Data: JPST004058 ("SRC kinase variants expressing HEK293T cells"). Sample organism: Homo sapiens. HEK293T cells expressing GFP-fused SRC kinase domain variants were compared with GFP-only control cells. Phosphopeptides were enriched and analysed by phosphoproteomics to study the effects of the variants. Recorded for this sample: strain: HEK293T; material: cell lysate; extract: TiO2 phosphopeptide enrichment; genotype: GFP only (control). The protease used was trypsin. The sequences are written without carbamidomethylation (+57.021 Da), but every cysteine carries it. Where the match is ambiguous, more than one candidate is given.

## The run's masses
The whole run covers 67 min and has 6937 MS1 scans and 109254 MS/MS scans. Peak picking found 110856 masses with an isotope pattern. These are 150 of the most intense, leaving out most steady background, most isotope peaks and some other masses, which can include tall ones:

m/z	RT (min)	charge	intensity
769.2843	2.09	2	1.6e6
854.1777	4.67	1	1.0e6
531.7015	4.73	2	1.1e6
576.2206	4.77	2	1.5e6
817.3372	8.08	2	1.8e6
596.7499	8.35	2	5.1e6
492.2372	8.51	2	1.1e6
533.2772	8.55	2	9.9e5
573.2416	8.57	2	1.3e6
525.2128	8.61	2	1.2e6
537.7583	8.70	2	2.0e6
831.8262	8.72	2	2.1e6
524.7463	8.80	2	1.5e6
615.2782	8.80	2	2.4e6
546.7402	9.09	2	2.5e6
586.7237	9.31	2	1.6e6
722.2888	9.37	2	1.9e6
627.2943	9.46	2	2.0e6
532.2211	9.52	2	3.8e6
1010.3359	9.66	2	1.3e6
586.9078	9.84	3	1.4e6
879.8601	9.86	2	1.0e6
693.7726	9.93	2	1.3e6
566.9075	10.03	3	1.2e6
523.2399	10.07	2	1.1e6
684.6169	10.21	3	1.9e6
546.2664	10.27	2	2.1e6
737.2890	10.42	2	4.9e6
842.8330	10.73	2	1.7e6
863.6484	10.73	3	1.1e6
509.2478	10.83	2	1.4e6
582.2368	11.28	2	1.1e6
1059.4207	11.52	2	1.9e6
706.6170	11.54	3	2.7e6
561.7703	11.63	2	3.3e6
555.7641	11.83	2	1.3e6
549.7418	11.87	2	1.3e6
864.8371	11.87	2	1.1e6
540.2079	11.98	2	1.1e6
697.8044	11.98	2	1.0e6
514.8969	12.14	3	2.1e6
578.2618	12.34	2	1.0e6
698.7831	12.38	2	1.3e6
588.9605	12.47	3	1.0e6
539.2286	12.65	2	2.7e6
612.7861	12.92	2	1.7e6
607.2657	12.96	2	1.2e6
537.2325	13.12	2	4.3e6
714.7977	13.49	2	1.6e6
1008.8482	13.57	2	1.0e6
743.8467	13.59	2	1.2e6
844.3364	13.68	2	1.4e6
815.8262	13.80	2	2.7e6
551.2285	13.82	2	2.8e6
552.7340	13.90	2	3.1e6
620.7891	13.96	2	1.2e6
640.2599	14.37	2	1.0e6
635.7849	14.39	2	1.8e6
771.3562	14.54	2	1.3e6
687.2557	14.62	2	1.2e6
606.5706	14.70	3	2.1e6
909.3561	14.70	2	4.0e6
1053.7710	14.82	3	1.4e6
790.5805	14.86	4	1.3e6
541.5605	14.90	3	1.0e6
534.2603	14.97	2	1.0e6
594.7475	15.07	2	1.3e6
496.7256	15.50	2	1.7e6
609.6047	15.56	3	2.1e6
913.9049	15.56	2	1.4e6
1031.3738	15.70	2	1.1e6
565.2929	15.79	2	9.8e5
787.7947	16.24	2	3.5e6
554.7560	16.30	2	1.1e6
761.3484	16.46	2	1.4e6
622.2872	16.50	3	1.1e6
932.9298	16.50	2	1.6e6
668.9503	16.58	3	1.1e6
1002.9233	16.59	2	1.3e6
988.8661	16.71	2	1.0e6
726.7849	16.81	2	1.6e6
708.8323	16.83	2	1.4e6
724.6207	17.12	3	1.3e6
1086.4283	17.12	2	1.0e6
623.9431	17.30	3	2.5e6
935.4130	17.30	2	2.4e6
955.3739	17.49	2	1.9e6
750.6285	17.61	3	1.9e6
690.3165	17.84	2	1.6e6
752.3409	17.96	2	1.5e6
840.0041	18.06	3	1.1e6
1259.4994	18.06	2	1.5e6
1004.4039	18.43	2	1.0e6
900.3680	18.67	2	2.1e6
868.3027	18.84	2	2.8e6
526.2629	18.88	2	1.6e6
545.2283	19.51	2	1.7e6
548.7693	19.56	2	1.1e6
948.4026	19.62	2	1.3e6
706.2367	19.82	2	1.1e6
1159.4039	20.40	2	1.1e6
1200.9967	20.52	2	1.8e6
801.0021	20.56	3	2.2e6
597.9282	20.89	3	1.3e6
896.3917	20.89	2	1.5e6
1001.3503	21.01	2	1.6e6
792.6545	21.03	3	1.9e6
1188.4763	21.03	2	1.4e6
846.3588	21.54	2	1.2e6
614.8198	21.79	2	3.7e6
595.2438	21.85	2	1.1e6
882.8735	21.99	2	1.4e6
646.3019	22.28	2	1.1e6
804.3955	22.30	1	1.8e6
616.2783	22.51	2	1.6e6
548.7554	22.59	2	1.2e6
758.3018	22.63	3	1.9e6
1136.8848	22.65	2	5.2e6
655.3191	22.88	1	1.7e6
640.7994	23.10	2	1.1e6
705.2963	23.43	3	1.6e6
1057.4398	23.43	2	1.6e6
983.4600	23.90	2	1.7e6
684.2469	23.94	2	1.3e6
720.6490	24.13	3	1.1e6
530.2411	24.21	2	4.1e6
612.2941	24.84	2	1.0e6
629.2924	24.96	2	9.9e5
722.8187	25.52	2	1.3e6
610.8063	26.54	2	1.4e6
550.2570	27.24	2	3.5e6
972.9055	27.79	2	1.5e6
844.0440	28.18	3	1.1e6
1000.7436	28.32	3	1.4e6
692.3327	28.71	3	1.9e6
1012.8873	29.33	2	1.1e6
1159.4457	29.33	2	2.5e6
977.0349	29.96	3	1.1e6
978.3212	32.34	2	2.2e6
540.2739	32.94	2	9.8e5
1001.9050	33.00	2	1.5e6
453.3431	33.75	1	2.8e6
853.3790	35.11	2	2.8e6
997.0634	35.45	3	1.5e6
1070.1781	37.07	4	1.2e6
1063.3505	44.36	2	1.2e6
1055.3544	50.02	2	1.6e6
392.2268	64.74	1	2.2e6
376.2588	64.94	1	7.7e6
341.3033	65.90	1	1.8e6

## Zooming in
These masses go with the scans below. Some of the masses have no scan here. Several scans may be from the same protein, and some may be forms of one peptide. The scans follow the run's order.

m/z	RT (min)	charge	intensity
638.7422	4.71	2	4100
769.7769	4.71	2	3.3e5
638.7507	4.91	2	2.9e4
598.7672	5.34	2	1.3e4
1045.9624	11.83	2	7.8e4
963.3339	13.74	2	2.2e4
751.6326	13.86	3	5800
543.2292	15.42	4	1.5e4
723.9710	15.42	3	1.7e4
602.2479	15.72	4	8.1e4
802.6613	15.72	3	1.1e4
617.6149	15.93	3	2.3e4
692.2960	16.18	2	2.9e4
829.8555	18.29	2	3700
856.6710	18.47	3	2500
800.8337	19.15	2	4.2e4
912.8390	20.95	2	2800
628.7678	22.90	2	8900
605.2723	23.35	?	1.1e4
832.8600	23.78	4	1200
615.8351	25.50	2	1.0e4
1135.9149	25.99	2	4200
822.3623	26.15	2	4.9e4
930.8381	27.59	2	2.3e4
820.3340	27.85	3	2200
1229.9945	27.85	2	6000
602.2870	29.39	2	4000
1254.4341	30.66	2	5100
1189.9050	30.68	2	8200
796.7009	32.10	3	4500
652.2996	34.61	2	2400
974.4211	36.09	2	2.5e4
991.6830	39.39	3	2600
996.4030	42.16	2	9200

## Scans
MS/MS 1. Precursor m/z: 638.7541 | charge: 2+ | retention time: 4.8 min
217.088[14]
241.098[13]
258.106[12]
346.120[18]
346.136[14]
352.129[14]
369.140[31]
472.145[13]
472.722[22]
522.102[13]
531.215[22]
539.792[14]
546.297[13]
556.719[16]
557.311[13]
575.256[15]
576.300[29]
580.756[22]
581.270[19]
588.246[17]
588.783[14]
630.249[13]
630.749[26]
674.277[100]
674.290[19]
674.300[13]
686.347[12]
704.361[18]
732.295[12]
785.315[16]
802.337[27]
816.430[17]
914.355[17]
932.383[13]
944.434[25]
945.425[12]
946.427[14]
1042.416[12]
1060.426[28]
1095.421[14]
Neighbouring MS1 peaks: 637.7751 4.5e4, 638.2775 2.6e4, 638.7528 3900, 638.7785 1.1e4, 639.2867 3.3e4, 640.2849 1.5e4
What each peak is:
674.277  y6
802.337  y7
1060.426  y9
346.120  b3
576.300  y6-H3PO4
704.361  y7-H3PO4
785.315  y7-NH3
914.355  y8-NH3
1042.416  y9-H2O
630.249  parent-NH3++
Top hit: SEEEQSSS[+79.9663]SVK (less likely); SEEEQSSSS[+79.9663]VK (less likely); SEEEQSS[+79.9663]SSVK (less likely); SEEEQS[+79.9663]SSSVK (less likely)
Source protein: Heterogeneous nuclear ribonucleoproteins C1/C2 (HNRNPC, P07910)

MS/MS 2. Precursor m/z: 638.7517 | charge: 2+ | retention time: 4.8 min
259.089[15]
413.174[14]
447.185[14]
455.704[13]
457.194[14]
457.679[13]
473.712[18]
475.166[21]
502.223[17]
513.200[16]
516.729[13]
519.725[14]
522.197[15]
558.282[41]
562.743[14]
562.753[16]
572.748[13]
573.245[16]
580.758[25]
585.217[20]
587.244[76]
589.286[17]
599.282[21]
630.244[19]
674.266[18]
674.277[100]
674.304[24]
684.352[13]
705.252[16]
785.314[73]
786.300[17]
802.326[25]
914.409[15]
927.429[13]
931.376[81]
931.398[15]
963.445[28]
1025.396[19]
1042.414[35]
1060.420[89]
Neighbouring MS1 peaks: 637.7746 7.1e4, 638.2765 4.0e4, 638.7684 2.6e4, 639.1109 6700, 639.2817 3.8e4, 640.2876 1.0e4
What each peak is:
413.174  y3
587.244  y5
674.277  y6
802.326  y7
931.376  y8
1060.420  y9
475.166  b4
785.314  y7-NH3
457.679  y8-NH3++
1042.414  y9-H2O
522.197  y9-NH3++
585.217  b5-H2O
630.244  parent-NH3++
Top hit: SEEEQSSSS[+79.9663]VK (about even); SEEEQSSS[+79.9663]SVK (less likely); SEEEQSS[+79.9663]SSVK (less likely)
Source protein: Heterogeneous nuclear ribonucleoproteins C1/C2 (HNRNPC, P07910)

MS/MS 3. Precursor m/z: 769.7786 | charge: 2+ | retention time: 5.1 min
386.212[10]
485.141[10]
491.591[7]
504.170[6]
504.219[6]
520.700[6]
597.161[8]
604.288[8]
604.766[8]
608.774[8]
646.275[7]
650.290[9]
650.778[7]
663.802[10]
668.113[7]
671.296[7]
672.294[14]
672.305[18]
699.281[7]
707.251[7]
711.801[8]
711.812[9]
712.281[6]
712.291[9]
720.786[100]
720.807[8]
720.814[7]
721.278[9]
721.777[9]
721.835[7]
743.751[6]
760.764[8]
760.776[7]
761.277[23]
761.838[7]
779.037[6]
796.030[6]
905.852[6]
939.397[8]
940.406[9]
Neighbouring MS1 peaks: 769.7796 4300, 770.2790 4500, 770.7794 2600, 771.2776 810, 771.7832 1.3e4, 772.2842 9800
What each peak is:
386.212  y3
939.397  y7
720.786  parent-H3PO4++
760.776  parent-H2O++
761.277  parent-NH3++
940.406  y7 isotope
Top hit: S[+79.9663]QGCSRETS[+79.9663]PNR (less likely); SQGCS[+79.9663]RETS[+79.9663]PNR (less likely); S[+79.9663]QGCS[+79.9663]RETSPNR (less likely)
Source protein: CLIP-associating protein 1 (CLASP1, Q7Z460), if the peptide is right

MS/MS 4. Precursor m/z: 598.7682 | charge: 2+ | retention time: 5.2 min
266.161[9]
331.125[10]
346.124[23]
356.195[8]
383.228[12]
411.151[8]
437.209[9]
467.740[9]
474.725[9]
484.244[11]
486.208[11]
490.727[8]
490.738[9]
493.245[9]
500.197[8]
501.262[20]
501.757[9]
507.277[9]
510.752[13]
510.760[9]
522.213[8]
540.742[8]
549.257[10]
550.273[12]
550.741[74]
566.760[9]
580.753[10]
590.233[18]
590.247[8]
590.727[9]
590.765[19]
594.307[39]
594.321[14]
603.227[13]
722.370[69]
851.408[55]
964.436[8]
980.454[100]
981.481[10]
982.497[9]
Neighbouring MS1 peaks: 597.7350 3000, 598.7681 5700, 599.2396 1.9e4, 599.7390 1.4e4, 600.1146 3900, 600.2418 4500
What each peak is:
507.277  y5
594.307  y6
722.370  y7
851.408  y8
980.454  y9
490.727  y9++
346.124  b3
603.227  b5
590.247  parent-NH3++
Top hit: SEEEQSSSSVK (almost certain)
Source protein: Heterogeneous nuclear ribonucleoproteins C1/C2 (HNRNPC, P07910)

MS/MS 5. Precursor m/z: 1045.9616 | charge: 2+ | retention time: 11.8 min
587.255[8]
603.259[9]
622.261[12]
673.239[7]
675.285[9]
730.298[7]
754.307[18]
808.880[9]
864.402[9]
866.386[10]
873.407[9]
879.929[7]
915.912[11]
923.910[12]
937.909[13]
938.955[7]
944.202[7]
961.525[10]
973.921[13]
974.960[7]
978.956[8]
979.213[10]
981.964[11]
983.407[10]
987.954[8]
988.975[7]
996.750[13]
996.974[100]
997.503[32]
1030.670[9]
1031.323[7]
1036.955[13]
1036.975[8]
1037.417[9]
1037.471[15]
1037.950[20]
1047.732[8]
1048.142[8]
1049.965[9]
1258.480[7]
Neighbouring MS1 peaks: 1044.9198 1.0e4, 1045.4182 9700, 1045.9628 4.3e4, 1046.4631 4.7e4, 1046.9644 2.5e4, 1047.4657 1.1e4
What each peak is:
961.525  y8
808.880  y14++
873.407  y15++
937.909  y16++
1031.323  b9
1258.480  b11
864.402  y15-H2O++
673.239  b6-NH3
923.910  b17-H3PO4++
996.974  parent-H3PO4++
1036.955  parent-H2O++
Top hit: SEEEQSSSS[+79.9663]VKKDETNVK (less likely); SEEEQSSS[+79.9663]SVKKDETNVK (less likely); SEEEQSS[+79.9663]SSVKKDETNVK (less likely); SEEEQS[+79.9663]SSSVKKDETNVK (less likely)
Source protein: Heterogeneous nuclear ribonucleoproteins C1/C2 (HNRNPC, P07910)

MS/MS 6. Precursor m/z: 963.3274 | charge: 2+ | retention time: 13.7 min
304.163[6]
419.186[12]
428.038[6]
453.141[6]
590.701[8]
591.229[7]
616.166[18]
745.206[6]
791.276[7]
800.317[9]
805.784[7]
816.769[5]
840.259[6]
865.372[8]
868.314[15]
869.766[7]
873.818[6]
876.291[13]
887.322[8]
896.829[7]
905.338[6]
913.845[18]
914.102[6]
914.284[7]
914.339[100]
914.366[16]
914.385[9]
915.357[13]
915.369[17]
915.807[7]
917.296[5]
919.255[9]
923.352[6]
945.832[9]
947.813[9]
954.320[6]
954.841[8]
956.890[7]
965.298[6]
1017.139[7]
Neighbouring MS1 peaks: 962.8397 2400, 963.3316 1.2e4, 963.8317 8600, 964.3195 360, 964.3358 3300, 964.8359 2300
What each peak is:
419.186  y5
800.317  y8
591.229  y11++
616.166  b5
745.206  b6
917.296  b16-NH3++
914.339  parent-H3PO4++
954.320  parent-H2O++
Top hit: FAS[+79.9663]DDEHDEHDENGATG (about even)
Source protein: Lupus La protein (SSB, P05455), if the peptide is right

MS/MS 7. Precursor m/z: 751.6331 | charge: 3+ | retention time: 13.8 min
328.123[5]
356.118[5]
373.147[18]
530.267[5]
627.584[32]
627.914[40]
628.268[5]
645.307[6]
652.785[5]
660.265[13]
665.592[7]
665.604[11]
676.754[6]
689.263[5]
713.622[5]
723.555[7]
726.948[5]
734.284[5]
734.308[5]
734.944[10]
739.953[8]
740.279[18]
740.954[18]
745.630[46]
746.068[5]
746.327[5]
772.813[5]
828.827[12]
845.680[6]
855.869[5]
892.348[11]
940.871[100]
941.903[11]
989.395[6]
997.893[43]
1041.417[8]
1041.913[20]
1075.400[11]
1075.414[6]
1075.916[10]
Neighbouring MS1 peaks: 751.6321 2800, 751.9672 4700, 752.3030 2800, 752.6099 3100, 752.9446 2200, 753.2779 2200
What each peak is:
892.348  y16++
940.871  y17++
997.893  y18++
1041.417  y19++
713.622  y20+++
373.147  b4
989.395  y18-NH3++
356.118  b4-NH3
745.630  parent-H2O+++
Top hit: NGSNPETTTSGGCHS[+79.9663]PEDTPK (about even); NGSNPETTTSGGCHSPEDT[+79.9663]PK (less likely)
Source protein: Golgin subfamily A member 2 (GOLGA2, Q08379), if the peptide is right

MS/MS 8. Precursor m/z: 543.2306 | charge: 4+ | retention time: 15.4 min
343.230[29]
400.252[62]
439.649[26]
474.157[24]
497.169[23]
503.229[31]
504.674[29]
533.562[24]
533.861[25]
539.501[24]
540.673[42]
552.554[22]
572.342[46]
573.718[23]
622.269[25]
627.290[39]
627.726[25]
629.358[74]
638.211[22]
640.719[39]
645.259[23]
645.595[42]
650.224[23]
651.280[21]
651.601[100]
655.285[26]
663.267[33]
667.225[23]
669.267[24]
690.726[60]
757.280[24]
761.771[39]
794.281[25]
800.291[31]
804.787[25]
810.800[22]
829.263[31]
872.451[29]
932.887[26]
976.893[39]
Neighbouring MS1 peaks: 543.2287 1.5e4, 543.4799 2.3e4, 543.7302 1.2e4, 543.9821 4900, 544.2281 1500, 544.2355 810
What each peak is:
343.230  y3
400.252  y4
572.342  y6
629.358  y7
872.451  y9
627.290  y12++
932.887  y17++
622.269  y17+++
651.280  y18+++
640.719  b11-H2O++
Top hit: FASDDEHDEHDENGATGPVK (highly likely)
Source protein: Lupus La protein (SSB, P05455)

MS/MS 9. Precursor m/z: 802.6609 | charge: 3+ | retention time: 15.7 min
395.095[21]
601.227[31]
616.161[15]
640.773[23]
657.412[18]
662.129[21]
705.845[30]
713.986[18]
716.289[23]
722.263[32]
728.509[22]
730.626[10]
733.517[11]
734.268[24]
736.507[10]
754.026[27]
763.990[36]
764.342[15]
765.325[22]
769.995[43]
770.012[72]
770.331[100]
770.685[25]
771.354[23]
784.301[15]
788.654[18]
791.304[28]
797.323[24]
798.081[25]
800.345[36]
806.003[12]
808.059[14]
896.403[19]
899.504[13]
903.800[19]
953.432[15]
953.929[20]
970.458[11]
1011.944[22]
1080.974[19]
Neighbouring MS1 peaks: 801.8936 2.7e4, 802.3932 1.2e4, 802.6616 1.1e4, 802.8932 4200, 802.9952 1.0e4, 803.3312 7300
What each peak is:
657.412  y6
899.504  y9
953.432  y17++
616.161  b5
1080.974  y20-H3PO4++
784.301  b7-H3PO4
769.995  parent-H3PO4+++
770.331  parent-H3PO4+++ isotope
953.929  y17++ isotope
Top hit: FAS[+79.9663]DDEHDEHDENGATGPVKR (highly likely)
Source protein: Lupus La protein (SSB, P05455)

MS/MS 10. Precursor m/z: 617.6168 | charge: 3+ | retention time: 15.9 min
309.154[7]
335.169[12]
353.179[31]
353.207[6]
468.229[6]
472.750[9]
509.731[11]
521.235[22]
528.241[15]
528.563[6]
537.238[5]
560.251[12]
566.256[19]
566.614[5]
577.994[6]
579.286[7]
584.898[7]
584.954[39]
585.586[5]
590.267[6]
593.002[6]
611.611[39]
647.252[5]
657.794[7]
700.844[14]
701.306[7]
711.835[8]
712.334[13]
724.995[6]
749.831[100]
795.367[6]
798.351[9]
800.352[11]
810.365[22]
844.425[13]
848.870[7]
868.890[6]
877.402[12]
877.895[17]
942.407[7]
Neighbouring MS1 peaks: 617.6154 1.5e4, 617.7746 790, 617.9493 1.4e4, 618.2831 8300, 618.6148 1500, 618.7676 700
What each peak is:
798.351  y7
942.407  y9
521.235  y10++
657.794  y13++
701.306  y14++
749.831  y15++
800.352  y16++
848.870  y17++
566.256  y17+++
877.402  y18++
353.179  b4
810.365  b9
844.425  y9-H3PO4
700.844  y15-H3PO4++
868.890  y18-NH3++
335.169  b4-H2O
711.835  b16-H2O++
712.334  b16-NH3++
584.954  parent-H3PO4+++
611.611  parent-H2O+++
Top hit: PGPTPSGTN[+0.9840]VGSSGRSPS[+79.9663]K (more likely than not)
Source protein: Protein transport protein Sec61 subunit beta (SEC61B, P60468), if the peptide is right

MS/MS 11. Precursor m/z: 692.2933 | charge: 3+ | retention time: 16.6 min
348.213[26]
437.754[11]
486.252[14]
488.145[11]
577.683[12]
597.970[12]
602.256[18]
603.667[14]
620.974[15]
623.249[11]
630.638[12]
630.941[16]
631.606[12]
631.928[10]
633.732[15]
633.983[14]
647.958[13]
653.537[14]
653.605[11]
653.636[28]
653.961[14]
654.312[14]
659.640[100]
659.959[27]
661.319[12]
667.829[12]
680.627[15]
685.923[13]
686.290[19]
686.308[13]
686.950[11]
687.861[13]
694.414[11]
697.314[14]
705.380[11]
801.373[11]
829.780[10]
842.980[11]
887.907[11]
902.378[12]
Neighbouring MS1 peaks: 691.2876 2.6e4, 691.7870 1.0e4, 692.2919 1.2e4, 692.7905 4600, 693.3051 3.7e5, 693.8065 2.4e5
What each peak is:
437.754  y8-NH3++
705.380  y13-H3PO4++
659.640  parent-H3PO4+++
686.290  parent-H2O+++
Top hit: S[+79.9663]PSSESS[+79.9663]PQHPTPPARPR (less likely); KRNSIS[+79.9663]DDDTDSEDELR (less likely); S[+79.9663]PSSESSPQHPT[+79.9663]PPARPR (less likely); S[+79.9663]PSSES[+79.9663]SPQHPTPPARPR (less likely)
Source protein: Dual specificity mitogen-activated protein kinase kinase 7 (MAP2K7, O14733), if the peptide is right

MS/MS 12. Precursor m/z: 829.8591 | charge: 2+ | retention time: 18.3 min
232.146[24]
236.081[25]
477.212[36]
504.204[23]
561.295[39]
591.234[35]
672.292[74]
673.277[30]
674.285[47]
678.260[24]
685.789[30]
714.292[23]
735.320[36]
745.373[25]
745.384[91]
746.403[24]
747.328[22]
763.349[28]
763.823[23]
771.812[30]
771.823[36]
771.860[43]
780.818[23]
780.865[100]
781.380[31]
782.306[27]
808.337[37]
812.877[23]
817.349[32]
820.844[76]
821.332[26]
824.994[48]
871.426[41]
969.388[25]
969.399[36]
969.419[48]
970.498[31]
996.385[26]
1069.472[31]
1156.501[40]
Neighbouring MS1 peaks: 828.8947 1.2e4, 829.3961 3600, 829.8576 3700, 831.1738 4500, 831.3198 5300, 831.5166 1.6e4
What each peak is:
561.295  y5
969.399  y9
685.789  y13++
504.204  b5
591.234  b6
747.328  b8
871.426  y9-H3PO4
970.498  y10-H3PO4
763.823  y15-H2O++
672.292  b7-H2O
673.277  b7-NH3
780.865  parent-H3PO4++
820.844  parent-H2O++
821.332  parent-NH3++
Top hit: NSSNTSVGSPS[+79.9663]N[+0.9840]TIGR (less likely)
Source protein: CLIP-associating protein 1 (CLASP1, Q7Z460), if the peptide is right

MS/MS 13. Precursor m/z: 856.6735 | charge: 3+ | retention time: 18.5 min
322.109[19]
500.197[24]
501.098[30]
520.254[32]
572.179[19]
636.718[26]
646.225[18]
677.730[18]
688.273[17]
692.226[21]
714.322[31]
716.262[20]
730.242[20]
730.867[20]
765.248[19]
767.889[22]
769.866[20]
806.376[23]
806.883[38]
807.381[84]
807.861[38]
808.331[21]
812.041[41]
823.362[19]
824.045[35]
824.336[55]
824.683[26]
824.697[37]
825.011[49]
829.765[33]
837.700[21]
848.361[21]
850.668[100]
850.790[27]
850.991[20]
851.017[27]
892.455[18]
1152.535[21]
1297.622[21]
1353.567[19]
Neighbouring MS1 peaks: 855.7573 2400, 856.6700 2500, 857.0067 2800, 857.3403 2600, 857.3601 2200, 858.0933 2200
What each peak is:
520.254  y8++
765.248  b12++
829.765  b13++
892.455  y7-H2O
692.226  b11-NH3++
716.262  b12-H3PO4++
850.668  parent-H2O+++
850.991  parent-NH3+++
Top hit: EDRENS[+79.9663]DDTEEEEEEVSYKR (about even); EDRENSDDT[+79.9663]EEEEEEVSYKR (less likely); EDRENSDDTEEEEEEVS[+79.9663]YKR (less likely)
Source protein: Zinc finger protein 652 (ZNF652, Q9Y2D9), if the peptide is right

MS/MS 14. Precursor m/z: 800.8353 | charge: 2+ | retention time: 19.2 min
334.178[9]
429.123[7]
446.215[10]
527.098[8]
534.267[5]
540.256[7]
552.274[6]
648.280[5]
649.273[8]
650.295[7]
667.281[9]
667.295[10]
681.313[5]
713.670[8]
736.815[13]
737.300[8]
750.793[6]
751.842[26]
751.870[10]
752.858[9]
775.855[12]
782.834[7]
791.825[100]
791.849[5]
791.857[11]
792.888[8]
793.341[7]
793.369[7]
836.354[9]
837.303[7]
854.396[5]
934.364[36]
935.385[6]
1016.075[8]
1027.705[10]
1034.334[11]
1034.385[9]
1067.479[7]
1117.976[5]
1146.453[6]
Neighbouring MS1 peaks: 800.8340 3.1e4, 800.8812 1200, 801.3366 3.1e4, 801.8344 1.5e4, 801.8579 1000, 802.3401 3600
What each peak is:
837.303  y7
934.364  y8
1146.453  y10
552.274  b5
667.295  b6
649.273  b6-H2O
751.842  parent-H3PO4++
791.825  parent-H2O++
Top hit: EPLDPDPSHS[+79.9663]PSDK (more likely than not); EPLDPDPSHSPS[+79.9663]DK (less likely); EPLDPDPS[+79.9663]HSPSDK (less likely)
Source protein: Torsin-1A-interacting protein 2 (TOR1AIP2, Q8NFQ8)

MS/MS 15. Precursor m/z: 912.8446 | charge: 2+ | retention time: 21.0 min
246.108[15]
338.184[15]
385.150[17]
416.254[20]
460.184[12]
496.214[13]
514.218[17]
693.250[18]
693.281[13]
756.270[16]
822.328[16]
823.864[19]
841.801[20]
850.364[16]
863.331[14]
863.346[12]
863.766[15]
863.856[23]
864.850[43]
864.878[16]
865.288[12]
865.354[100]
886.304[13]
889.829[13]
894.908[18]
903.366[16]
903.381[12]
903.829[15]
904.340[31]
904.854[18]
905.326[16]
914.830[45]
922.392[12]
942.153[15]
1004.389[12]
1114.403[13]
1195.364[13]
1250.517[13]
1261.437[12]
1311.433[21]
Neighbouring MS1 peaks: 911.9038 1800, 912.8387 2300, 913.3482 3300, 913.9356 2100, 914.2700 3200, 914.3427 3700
What each peak is:
514.218  y4
841.801  y14++
693.250  b7
1311.433  b12
416.254  y4-H3PO4
496.214  y4-H2O
1114.403  y9-H2O
1250.517  y11-H3PO4
863.856  parent-H3PO4++
903.829  parent-H2O++
904.340  parent-NH3++
Top hit: AACSSSEEDDCVSLS[+79.9663]K (more likely than not); AACSSSEEDDCVS[+79.9663]LSK (less likely)
Source protein: Mitochondrial fission regulator 1-like (MTFR1L, Q9H019)

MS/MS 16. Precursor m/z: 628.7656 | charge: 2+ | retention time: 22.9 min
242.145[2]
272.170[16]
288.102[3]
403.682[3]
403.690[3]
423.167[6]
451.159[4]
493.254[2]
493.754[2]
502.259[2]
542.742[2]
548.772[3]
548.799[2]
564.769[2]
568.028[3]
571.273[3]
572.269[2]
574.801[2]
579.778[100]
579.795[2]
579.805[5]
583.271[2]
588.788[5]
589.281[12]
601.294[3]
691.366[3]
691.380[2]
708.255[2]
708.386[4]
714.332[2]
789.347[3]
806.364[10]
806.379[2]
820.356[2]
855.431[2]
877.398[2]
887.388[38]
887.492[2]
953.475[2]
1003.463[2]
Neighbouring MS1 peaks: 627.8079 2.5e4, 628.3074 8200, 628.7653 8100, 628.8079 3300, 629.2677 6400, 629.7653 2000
What each peak is:
272.170  y2
806.364  y7
403.690  y7++
288.102  b2
451.159  b3
708.386  y7-H3PO4
789.347  y7-NH3
493.254  y9-H3PO4++
887.388  b8-H3PO4
423.167  a3
579.778  parent-H3PO4++
Top hit: [+42.0106]-MNYPGRGS[+79.9663]PR (highly likely)
Source protein: Phospholipase DDHD1 (DDHD1, Q8NEL9)

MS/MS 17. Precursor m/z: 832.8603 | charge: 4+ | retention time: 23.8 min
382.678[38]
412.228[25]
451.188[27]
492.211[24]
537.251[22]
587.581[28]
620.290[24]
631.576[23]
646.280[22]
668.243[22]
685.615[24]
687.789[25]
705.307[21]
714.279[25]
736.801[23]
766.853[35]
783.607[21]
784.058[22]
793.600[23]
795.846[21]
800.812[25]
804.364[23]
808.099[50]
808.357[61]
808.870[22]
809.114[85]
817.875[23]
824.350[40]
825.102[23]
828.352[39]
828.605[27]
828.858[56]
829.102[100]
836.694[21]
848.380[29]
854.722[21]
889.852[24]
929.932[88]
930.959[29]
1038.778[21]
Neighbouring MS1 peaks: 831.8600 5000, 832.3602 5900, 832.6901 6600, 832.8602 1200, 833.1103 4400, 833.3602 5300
What each peak is:
412.228  y3
766.853  y14++
929.932  y17++
620.290  y17+++
808.357  y22+++
889.852  b16-H2O++
828.352  parent-H2O++++
828.605  parent-NH3++++
828.858  parent-NH3++++ isotope
829.102  parent-NH3++++ 2nd isotope
Top hit: TNS[+79.9663]DSALHQSTM[+15.9949]TPTQPESFSSGSQDVHQK (less likely); TNSDS[+79.9663]ALHQSTM[+15.9949]TPTQPESFSSGSQDVHQK (less likely); TNSDSALHQSTM[+15.9949]T[+79.9663]PTQPESFSSGSQDVHQK (less likely); T[+79.9663]NSDSALHQSTM[+15.9949]TPTQPESFSSGSQDVHQK (less likely)
Source protein: CREB-regulated transcription coactivator 1 (CRTC1, Q6UUV9), if the peptide is right

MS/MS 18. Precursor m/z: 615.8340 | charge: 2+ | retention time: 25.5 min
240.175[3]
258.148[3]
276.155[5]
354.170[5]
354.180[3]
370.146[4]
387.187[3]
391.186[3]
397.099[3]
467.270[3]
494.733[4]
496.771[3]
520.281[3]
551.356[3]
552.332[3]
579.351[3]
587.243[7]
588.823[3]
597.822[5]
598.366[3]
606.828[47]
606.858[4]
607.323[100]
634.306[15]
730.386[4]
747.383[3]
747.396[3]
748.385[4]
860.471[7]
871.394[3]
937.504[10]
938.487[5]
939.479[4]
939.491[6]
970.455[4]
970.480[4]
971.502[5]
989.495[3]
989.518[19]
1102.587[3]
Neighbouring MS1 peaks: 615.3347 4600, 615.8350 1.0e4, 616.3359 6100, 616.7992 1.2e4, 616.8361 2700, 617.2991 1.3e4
What each peak is:
276.155  y2
391.186  y3
634.306  y5
747.383  y6
860.471  y7
989.518  y8
1102.587  y9
258.148  y2-H2O
971.502  y8-H2O
354.170  b3-NH3
579.351  b5-H2O
937.504  b8-H2O
938.487  b8-NH3
606.828  parent-H2O++
607.323  parent-NH3++
Top hit: QLELIKDDEK (almost certain)
Source protein: Heterogeneous nuclear ribonucleoproteins C1/C2 (HNRNPC, P07910) (or a close relative)

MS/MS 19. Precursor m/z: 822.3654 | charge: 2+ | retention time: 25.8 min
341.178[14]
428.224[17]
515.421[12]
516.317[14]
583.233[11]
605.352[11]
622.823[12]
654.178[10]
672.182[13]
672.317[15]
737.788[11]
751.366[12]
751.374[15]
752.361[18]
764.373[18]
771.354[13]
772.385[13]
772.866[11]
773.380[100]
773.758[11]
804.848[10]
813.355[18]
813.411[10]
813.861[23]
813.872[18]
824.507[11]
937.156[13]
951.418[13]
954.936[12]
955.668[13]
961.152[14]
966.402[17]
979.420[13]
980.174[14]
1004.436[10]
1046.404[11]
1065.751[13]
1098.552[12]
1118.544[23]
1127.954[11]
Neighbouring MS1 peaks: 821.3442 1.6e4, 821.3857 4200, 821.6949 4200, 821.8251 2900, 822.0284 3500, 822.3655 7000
What each peak is:
516.317  y4
1118.544  y10
1004.436  y9-NH3
428.224  b4-H3PO4
773.380  parent-H3PO4++
813.355  parent-H2O++
813.861  parent-NH3++
Top hit: RTTS[+79.9663]PSSDTDLLDR (about even)
Source protein: PHD finger protein 12 (PHF12, Q96QT6), if the peptide is right

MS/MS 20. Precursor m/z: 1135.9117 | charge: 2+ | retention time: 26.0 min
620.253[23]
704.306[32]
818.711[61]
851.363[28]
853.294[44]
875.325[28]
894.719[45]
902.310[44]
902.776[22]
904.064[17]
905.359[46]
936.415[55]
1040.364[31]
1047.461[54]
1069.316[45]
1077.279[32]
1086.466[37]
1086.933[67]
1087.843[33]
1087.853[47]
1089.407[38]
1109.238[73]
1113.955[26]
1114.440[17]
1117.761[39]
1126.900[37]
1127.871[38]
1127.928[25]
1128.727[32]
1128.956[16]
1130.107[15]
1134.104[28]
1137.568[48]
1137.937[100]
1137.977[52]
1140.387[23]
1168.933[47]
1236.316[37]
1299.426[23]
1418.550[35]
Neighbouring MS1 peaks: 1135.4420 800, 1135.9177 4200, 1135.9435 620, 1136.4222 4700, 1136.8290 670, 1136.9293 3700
What each peak is: none
Top hit: unknown

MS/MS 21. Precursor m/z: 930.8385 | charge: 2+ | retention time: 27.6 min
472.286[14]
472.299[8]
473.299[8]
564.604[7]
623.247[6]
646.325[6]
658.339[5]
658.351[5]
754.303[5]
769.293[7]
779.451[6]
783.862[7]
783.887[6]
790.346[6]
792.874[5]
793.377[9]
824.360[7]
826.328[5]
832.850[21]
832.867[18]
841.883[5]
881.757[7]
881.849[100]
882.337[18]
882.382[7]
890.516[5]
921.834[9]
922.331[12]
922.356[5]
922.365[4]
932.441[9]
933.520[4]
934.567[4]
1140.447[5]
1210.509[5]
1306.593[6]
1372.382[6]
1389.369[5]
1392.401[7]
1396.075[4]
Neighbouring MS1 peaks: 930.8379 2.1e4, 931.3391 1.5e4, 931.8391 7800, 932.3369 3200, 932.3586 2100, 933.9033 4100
What each peak is:
472.286  y4
658.351  y6
623.247  b5
754.303  b6
1389.369  b11
922.365  y8-H2O
1140.447  y10-H3PO4
1372.382  b11-NH3
881.849  parent-H3PO4++
921.834  parent-H2O++
922.331  parent-NH3++
Top hit: RGS[+79.9663]LEMS[+79.9663]S[+79.9663]DGEPLSR (about even)
Source protein: Zinc finger protein AEBP2 (AEBP2, Q6ZN18), if the peptide is right

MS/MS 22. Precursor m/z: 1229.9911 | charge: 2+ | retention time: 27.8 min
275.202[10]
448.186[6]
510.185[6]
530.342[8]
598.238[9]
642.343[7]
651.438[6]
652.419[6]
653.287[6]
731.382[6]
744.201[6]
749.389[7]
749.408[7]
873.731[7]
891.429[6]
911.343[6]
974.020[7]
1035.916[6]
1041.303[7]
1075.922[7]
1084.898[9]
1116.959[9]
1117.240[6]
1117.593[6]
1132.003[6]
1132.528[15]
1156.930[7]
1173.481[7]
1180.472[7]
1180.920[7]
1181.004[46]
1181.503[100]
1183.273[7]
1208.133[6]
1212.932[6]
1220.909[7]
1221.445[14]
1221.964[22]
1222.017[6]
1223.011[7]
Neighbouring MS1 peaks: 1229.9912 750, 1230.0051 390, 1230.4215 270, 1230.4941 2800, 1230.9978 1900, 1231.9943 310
What each peak is:
275.202  y2
749.389  y6
598.238  b5
1156.930  b19++
731.382  y6-H2O
911.343  b8-H3PO4
1181.004  parent-H3PO4++
1181.503  parent-H3PO4++ isotope
Top hit: [-17.0265]-QEEIDES[+79.9663]DDDLDDKPS[+79.9663]PIKK (highly likely)
Source protein: Arf-GAP with SH3 domain, ANK repeat and PH domain-containing protein 1 (ASAP1, Q9ULH1)

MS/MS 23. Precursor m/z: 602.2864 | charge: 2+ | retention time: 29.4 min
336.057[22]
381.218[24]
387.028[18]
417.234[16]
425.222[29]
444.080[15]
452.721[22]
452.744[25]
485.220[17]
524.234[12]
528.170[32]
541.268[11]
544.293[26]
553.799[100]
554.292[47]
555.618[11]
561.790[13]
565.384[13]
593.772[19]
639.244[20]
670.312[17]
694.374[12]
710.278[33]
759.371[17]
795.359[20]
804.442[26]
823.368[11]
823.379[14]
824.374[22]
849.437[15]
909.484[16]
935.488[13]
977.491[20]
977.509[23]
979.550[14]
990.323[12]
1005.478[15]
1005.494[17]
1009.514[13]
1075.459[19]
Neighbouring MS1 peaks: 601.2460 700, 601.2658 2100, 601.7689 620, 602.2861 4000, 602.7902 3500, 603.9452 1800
What each peak is:
381.218  y3
694.374  y6
1075.459  y9
639.244  b5
710.278  b6
823.368  b7
977.491  y9-H3PO4
541.268  b5-H3PO4
593.772  parent-NH3++
Top hit: KS[+79.9663]DVEAIFSK (almost certain)
Source protein: Heterogeneous nuclear ribonucleoproteins C1/C2 (HNRNPC, P07910) (or a close relative)

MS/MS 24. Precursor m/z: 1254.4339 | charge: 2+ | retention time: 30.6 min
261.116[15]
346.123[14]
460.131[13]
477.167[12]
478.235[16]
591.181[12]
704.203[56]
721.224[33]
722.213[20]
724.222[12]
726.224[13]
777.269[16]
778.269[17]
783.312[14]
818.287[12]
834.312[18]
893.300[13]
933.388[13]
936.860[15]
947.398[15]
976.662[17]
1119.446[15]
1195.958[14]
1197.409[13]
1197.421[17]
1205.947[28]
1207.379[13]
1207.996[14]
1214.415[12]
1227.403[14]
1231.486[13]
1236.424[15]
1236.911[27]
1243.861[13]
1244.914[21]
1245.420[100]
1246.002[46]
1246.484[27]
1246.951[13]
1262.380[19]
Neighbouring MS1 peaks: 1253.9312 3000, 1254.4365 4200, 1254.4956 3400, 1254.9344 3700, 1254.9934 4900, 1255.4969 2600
What each peak is:
722.213  y6
477.167  b4
777.269  b8
704.203  y6-H2O
1245.420  parent-H2O++
346.123  internal ESE
460.131  internal DDDN
Top hit: MESEGGADDS[+79.9663]AEEGDLLDDDDNE (about even)
Source protein: Heterogeneous nuclear ribonucleoproteins C1/C2 (HNRNPC, P07910), if the peptide is right

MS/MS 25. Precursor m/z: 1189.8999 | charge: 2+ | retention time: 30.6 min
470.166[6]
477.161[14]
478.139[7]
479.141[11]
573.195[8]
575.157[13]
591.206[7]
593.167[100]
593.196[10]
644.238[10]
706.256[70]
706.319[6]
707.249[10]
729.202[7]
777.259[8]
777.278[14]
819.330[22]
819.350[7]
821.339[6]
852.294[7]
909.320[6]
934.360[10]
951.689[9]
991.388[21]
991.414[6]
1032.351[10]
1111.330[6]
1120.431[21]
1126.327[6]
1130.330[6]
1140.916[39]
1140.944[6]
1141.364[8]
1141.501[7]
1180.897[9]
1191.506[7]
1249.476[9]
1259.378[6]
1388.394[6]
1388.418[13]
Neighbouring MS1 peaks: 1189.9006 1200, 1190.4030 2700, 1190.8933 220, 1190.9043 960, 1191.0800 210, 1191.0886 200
What each peak is:
478.139  y4
593.167  y5
706.256  y6
819.330  y7
934.360  y8
991.388  y9
1120.431  y10
1249.476  y11
477.161  b4
591.206  b6
777.278  b8
1130.330  b11
1259.378  b12
1388.418  b13
575.157  y5-H2O
573.195  b6-H2O
644.238  b7-H2O
1032.351  b11-H3PO4
1140.916  parent-H3PO4++
1180.897  parent-H2O++
Top hit: MESEGGADDS[+79.9663]AEEGDLLDDDDN (almost certain)
Source protein: Heterogeneous nuclear ribonucleoproteins C1/C2 (HNRNPC, P07910)

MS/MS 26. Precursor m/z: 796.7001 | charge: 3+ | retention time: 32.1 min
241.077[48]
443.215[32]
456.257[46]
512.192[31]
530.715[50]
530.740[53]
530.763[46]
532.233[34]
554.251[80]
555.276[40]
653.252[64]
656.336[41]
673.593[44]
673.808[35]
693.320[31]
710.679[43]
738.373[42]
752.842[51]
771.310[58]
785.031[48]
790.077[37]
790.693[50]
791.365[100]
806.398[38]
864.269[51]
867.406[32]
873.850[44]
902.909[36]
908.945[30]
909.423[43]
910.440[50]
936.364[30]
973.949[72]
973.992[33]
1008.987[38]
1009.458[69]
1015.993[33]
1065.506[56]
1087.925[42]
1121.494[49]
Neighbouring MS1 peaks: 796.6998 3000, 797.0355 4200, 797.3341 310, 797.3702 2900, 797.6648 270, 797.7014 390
What each peak is:
1065.506  y19++
443.215  b4
902.909  b16++
1121.494  b20++
554.251  b5-H2O
867.406  b8-H2O
790.693  parent-H2O+++
Top hit: EELAEAEIIKDSPDS[+79.9663]PEPPNK (more likely than not); EELAEAEIIKDS[+79.9663]PDSPEPPNK (less likely)
Source protein: Integrator complex subunit 13 (INTS13, Q9NVM9)

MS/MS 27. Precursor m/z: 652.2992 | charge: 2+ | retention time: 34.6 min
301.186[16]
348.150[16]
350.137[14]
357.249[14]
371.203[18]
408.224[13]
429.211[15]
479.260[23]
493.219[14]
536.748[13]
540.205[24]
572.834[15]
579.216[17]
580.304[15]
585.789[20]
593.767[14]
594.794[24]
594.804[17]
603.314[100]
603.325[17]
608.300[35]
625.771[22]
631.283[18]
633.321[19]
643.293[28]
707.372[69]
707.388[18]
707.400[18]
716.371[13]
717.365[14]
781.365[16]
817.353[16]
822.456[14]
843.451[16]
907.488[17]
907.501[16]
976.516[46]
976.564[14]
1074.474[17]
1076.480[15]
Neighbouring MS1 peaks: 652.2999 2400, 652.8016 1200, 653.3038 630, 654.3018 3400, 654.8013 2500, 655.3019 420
What each peak is:
408.224  y3
479.260  y4
608.300  y5
707.372  y6
907.488  y8
976.516  y9-H3PO4
579.216  b5-H2O
603.314  parent-H3PO4++
643.293  parent-H2O++
Top hit: TQS[+79.9663]SLVEAFNK (highly likely)
Source protein: Zinc finger protein 687 (ZNF687, Q8N1G0)

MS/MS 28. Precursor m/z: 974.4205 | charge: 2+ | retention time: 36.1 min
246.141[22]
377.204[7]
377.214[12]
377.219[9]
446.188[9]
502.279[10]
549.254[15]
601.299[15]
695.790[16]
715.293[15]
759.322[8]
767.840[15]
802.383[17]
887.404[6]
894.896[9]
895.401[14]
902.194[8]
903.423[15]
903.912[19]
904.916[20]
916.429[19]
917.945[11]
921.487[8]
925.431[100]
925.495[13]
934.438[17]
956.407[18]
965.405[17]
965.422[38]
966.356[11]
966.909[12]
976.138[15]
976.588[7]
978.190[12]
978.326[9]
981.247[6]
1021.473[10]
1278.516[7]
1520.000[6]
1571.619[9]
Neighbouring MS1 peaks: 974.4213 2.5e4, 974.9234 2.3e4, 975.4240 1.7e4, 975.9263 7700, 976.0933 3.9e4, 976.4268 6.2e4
What each peak is:
377.214  y3
549.254  y5
759.322  y13++
1571.619  b14
802.383  y7-H2O
767.840  y14-H3PO4++
925.431  parent-H3PO4++
965.405  parent-H2O++
Top hit: AMLDQLMGTS[+79.9663]RDGDTTR (more likely than not); AMLDQLMGT[+79.9663]SRDGDTTR (less likely)
Source protein: Putative RNA-binding protein Luc7-like 2 (LUC7L2, Q9Y383)

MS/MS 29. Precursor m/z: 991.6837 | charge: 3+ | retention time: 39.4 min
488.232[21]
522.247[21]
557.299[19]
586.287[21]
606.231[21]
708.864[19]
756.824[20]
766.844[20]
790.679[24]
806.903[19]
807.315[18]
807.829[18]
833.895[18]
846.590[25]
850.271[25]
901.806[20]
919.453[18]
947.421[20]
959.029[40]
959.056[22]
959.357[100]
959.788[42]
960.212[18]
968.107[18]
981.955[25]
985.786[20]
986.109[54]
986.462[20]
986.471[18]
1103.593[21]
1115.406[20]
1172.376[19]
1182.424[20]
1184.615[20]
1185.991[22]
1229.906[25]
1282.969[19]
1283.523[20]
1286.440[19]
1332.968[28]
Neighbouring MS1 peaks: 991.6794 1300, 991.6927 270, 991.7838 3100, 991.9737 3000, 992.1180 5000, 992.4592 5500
What each peak is:
1172.376  y18++
1229.906  y19++
901.806  y14-NH3++
1282.969  y21-H3PO4++
959.029  parent-H3PO4+++
959.357  parent-H3PO4+++ isotope
Top hit: YFGFDDLS[+79.9663]ES[+79.9663]EDDEDDDCQVERK (about even)
Source protein: Wings apart-like protein homolog (WAPL, Q7Z5K2), if the peptide is right

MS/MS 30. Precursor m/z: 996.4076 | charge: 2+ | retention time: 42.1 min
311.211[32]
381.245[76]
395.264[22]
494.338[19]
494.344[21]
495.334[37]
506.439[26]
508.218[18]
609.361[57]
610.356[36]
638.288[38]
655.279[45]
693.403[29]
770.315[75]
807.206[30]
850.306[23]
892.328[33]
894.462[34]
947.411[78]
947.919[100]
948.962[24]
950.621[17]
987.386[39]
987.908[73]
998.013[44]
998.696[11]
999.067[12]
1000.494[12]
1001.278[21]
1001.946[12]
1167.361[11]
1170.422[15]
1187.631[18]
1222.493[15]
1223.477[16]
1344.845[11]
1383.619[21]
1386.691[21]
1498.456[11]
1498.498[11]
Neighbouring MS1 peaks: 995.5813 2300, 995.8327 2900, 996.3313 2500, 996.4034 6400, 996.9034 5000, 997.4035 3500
What each peak is:
508.218  y4
655.279  y5
770.315  y6
1167.361  y9
1498.456  y12
381.245  b4
494.338  b5
609.361  b6
1222.493  b11
894.462  b9-H3PO4
947.411  parent-H3PO4++
987.386  parent-H2O++
947.919  parent-H3PO4++ isotope
Top hit: PLVALDTDS[+79.9663]DDDFDMSR (highly likely); PLVALDT[+79.9663]DSDDDFDMSR (less likely)
Source protein: Protein FAM219A (FAM219A, Q8IW50)

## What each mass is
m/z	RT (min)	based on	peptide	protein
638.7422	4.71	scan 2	SEEEQSSSS[+79.9663]VK (site uncertain)	HNRNPC
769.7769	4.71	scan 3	S[+79.9663]QGCSRETS[+79.9663]PNR (only a guess)	CLASP1, if the peptide is right
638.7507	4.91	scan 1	SEEEQSSS[+79.9663]SVK (site uncertain)	HNRNPC
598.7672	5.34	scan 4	SEEEQSSSSVK	HNRNPC
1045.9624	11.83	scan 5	SEEEQSSSS[+79.9663]VKKDETNVK (site uncertain)	HNRNPC
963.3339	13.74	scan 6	FAS[+79.9663]DDEHDEHDENGATG (only a guess)	SSB, if the peptide is right
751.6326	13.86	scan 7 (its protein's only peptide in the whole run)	NGSNPETTTSGGCHS[+79.9663]PEDTPK (only a guess)	GOLGA2, if the peptide is right (rests on one peptide)
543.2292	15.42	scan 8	FASDDEHDEHDENGATGPVK	SSB
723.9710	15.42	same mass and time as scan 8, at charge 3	FASDDEHDEHDENGATGPVK	SSB
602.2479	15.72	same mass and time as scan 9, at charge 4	FAS[+79.9663]DDEHDEHDENGATGPVKR	SSB
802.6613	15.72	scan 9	FAS[+79.9663]DDEHDEHDENGATGPVKR	SSB
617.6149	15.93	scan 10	PGPTPSGTN[+0.9840]VGSSGRSPS[+79.9663]K (uncertain)	SEC61B, if the peptide is right
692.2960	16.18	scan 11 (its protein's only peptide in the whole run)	S[+79.9663]PSSESS[+79.9663]PQHPTPPARPR (only a guess)	MAP2K7, if the peptide is right (rests on one peptide)
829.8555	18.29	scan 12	NSSNTSVGSPS[+79.9663]N[+0.9840]TIGR (only a guess)	CLASP1, if the peptide is right
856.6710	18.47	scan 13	EDRENS[+79.9663]DDTEEEEEEVSYKR (only a guess)	ZNF652, if the peptide is right
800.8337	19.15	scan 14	EPLDPDPSHS[+79.9663]PSDK (site uncertain)	TOR1AIP2
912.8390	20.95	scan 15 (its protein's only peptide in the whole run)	AACSSSEEDDCVSLS[+79.9663]K (site uncertain)	MTFR1L (rests on one peptide)
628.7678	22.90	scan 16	[+42.0106]-MNYPGRGS[+79.9663]PR	DDHD1
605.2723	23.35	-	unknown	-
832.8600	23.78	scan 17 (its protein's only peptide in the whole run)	TNS[+79.9663]DSALHQSTM[+15.9949]TPTQPESFSSGSQDVHQK (only a guess)	CRTC1, if the peptide is right (rests on one peptide)
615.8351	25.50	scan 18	QLELIKDDEK	HNRNPC (or a close relative)
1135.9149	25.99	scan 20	unknown	-
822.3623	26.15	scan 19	RTTS[+79.9663]PSSDTDLLDR (uncertain)	PHF12, if the peptide is right
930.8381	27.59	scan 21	RGS[+79.9663]LEMS[+79.9663]S[+79.9663]DGEPLSR (uncertain)	AEBP2, if the peptide is right
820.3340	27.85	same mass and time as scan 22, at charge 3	[-17.0265]-QEEIDES[+79.9663]DDDLDDKPS[+79.9663]PIKK	ASAP1
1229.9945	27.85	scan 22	[-17.0265]-QEEIDES[+79.9663]DDDLDDKPS[+79.9663]PIKK	ASAP1
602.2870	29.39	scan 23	KS[+79.9663]DVEAIFSK	HNRNPC (or a close relative)
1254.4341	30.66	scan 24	MESEGGADDS[+79.9663]AEEGDLLDDDDNE (uncertain)	HNRNPC, if the peptide is right
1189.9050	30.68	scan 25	MESEGGADDS[+79.9663]AEEGDLLDDDDN	HNRNPC
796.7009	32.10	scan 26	EELAEAEIIKDSPDS[+79.9663]PEPPNK (site uncertain)	INTS13
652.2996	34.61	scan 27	TQS[+79.9663]SLVEAFNK	ZNF687
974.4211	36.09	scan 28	AMLDQLMGTS[+79.9663]RDGDTTR (site uncertain)	LUC7L2
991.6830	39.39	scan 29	YFGFDDLS[+79.9663]ES[+79.9663]EDDEDDDCQVERK (uncertain)	WAPL, if the peptide is right
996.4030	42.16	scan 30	PLVALDTDS[+79.9663]DDDFDMSR (site uncertain)	FAM219A

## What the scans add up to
- Scans 1, 2, 4, 5, 18, 23 and 25: 5 peptides of Heterogeneous nuclear ribonucleoproteins C1/C2 (HNRNPC, P07910). These scans cover residues 30-39, 233-272 and 279-288 of its 306 residues. 2 of the peptides could also come from a close relative. Scan 24 may belong here too.
- Scans 8 and 9: 2 peptides of Lupus La protein (SSB, P05455). These scans cover residues 364-384 of its 408 residues. Scan 6 may belong here too.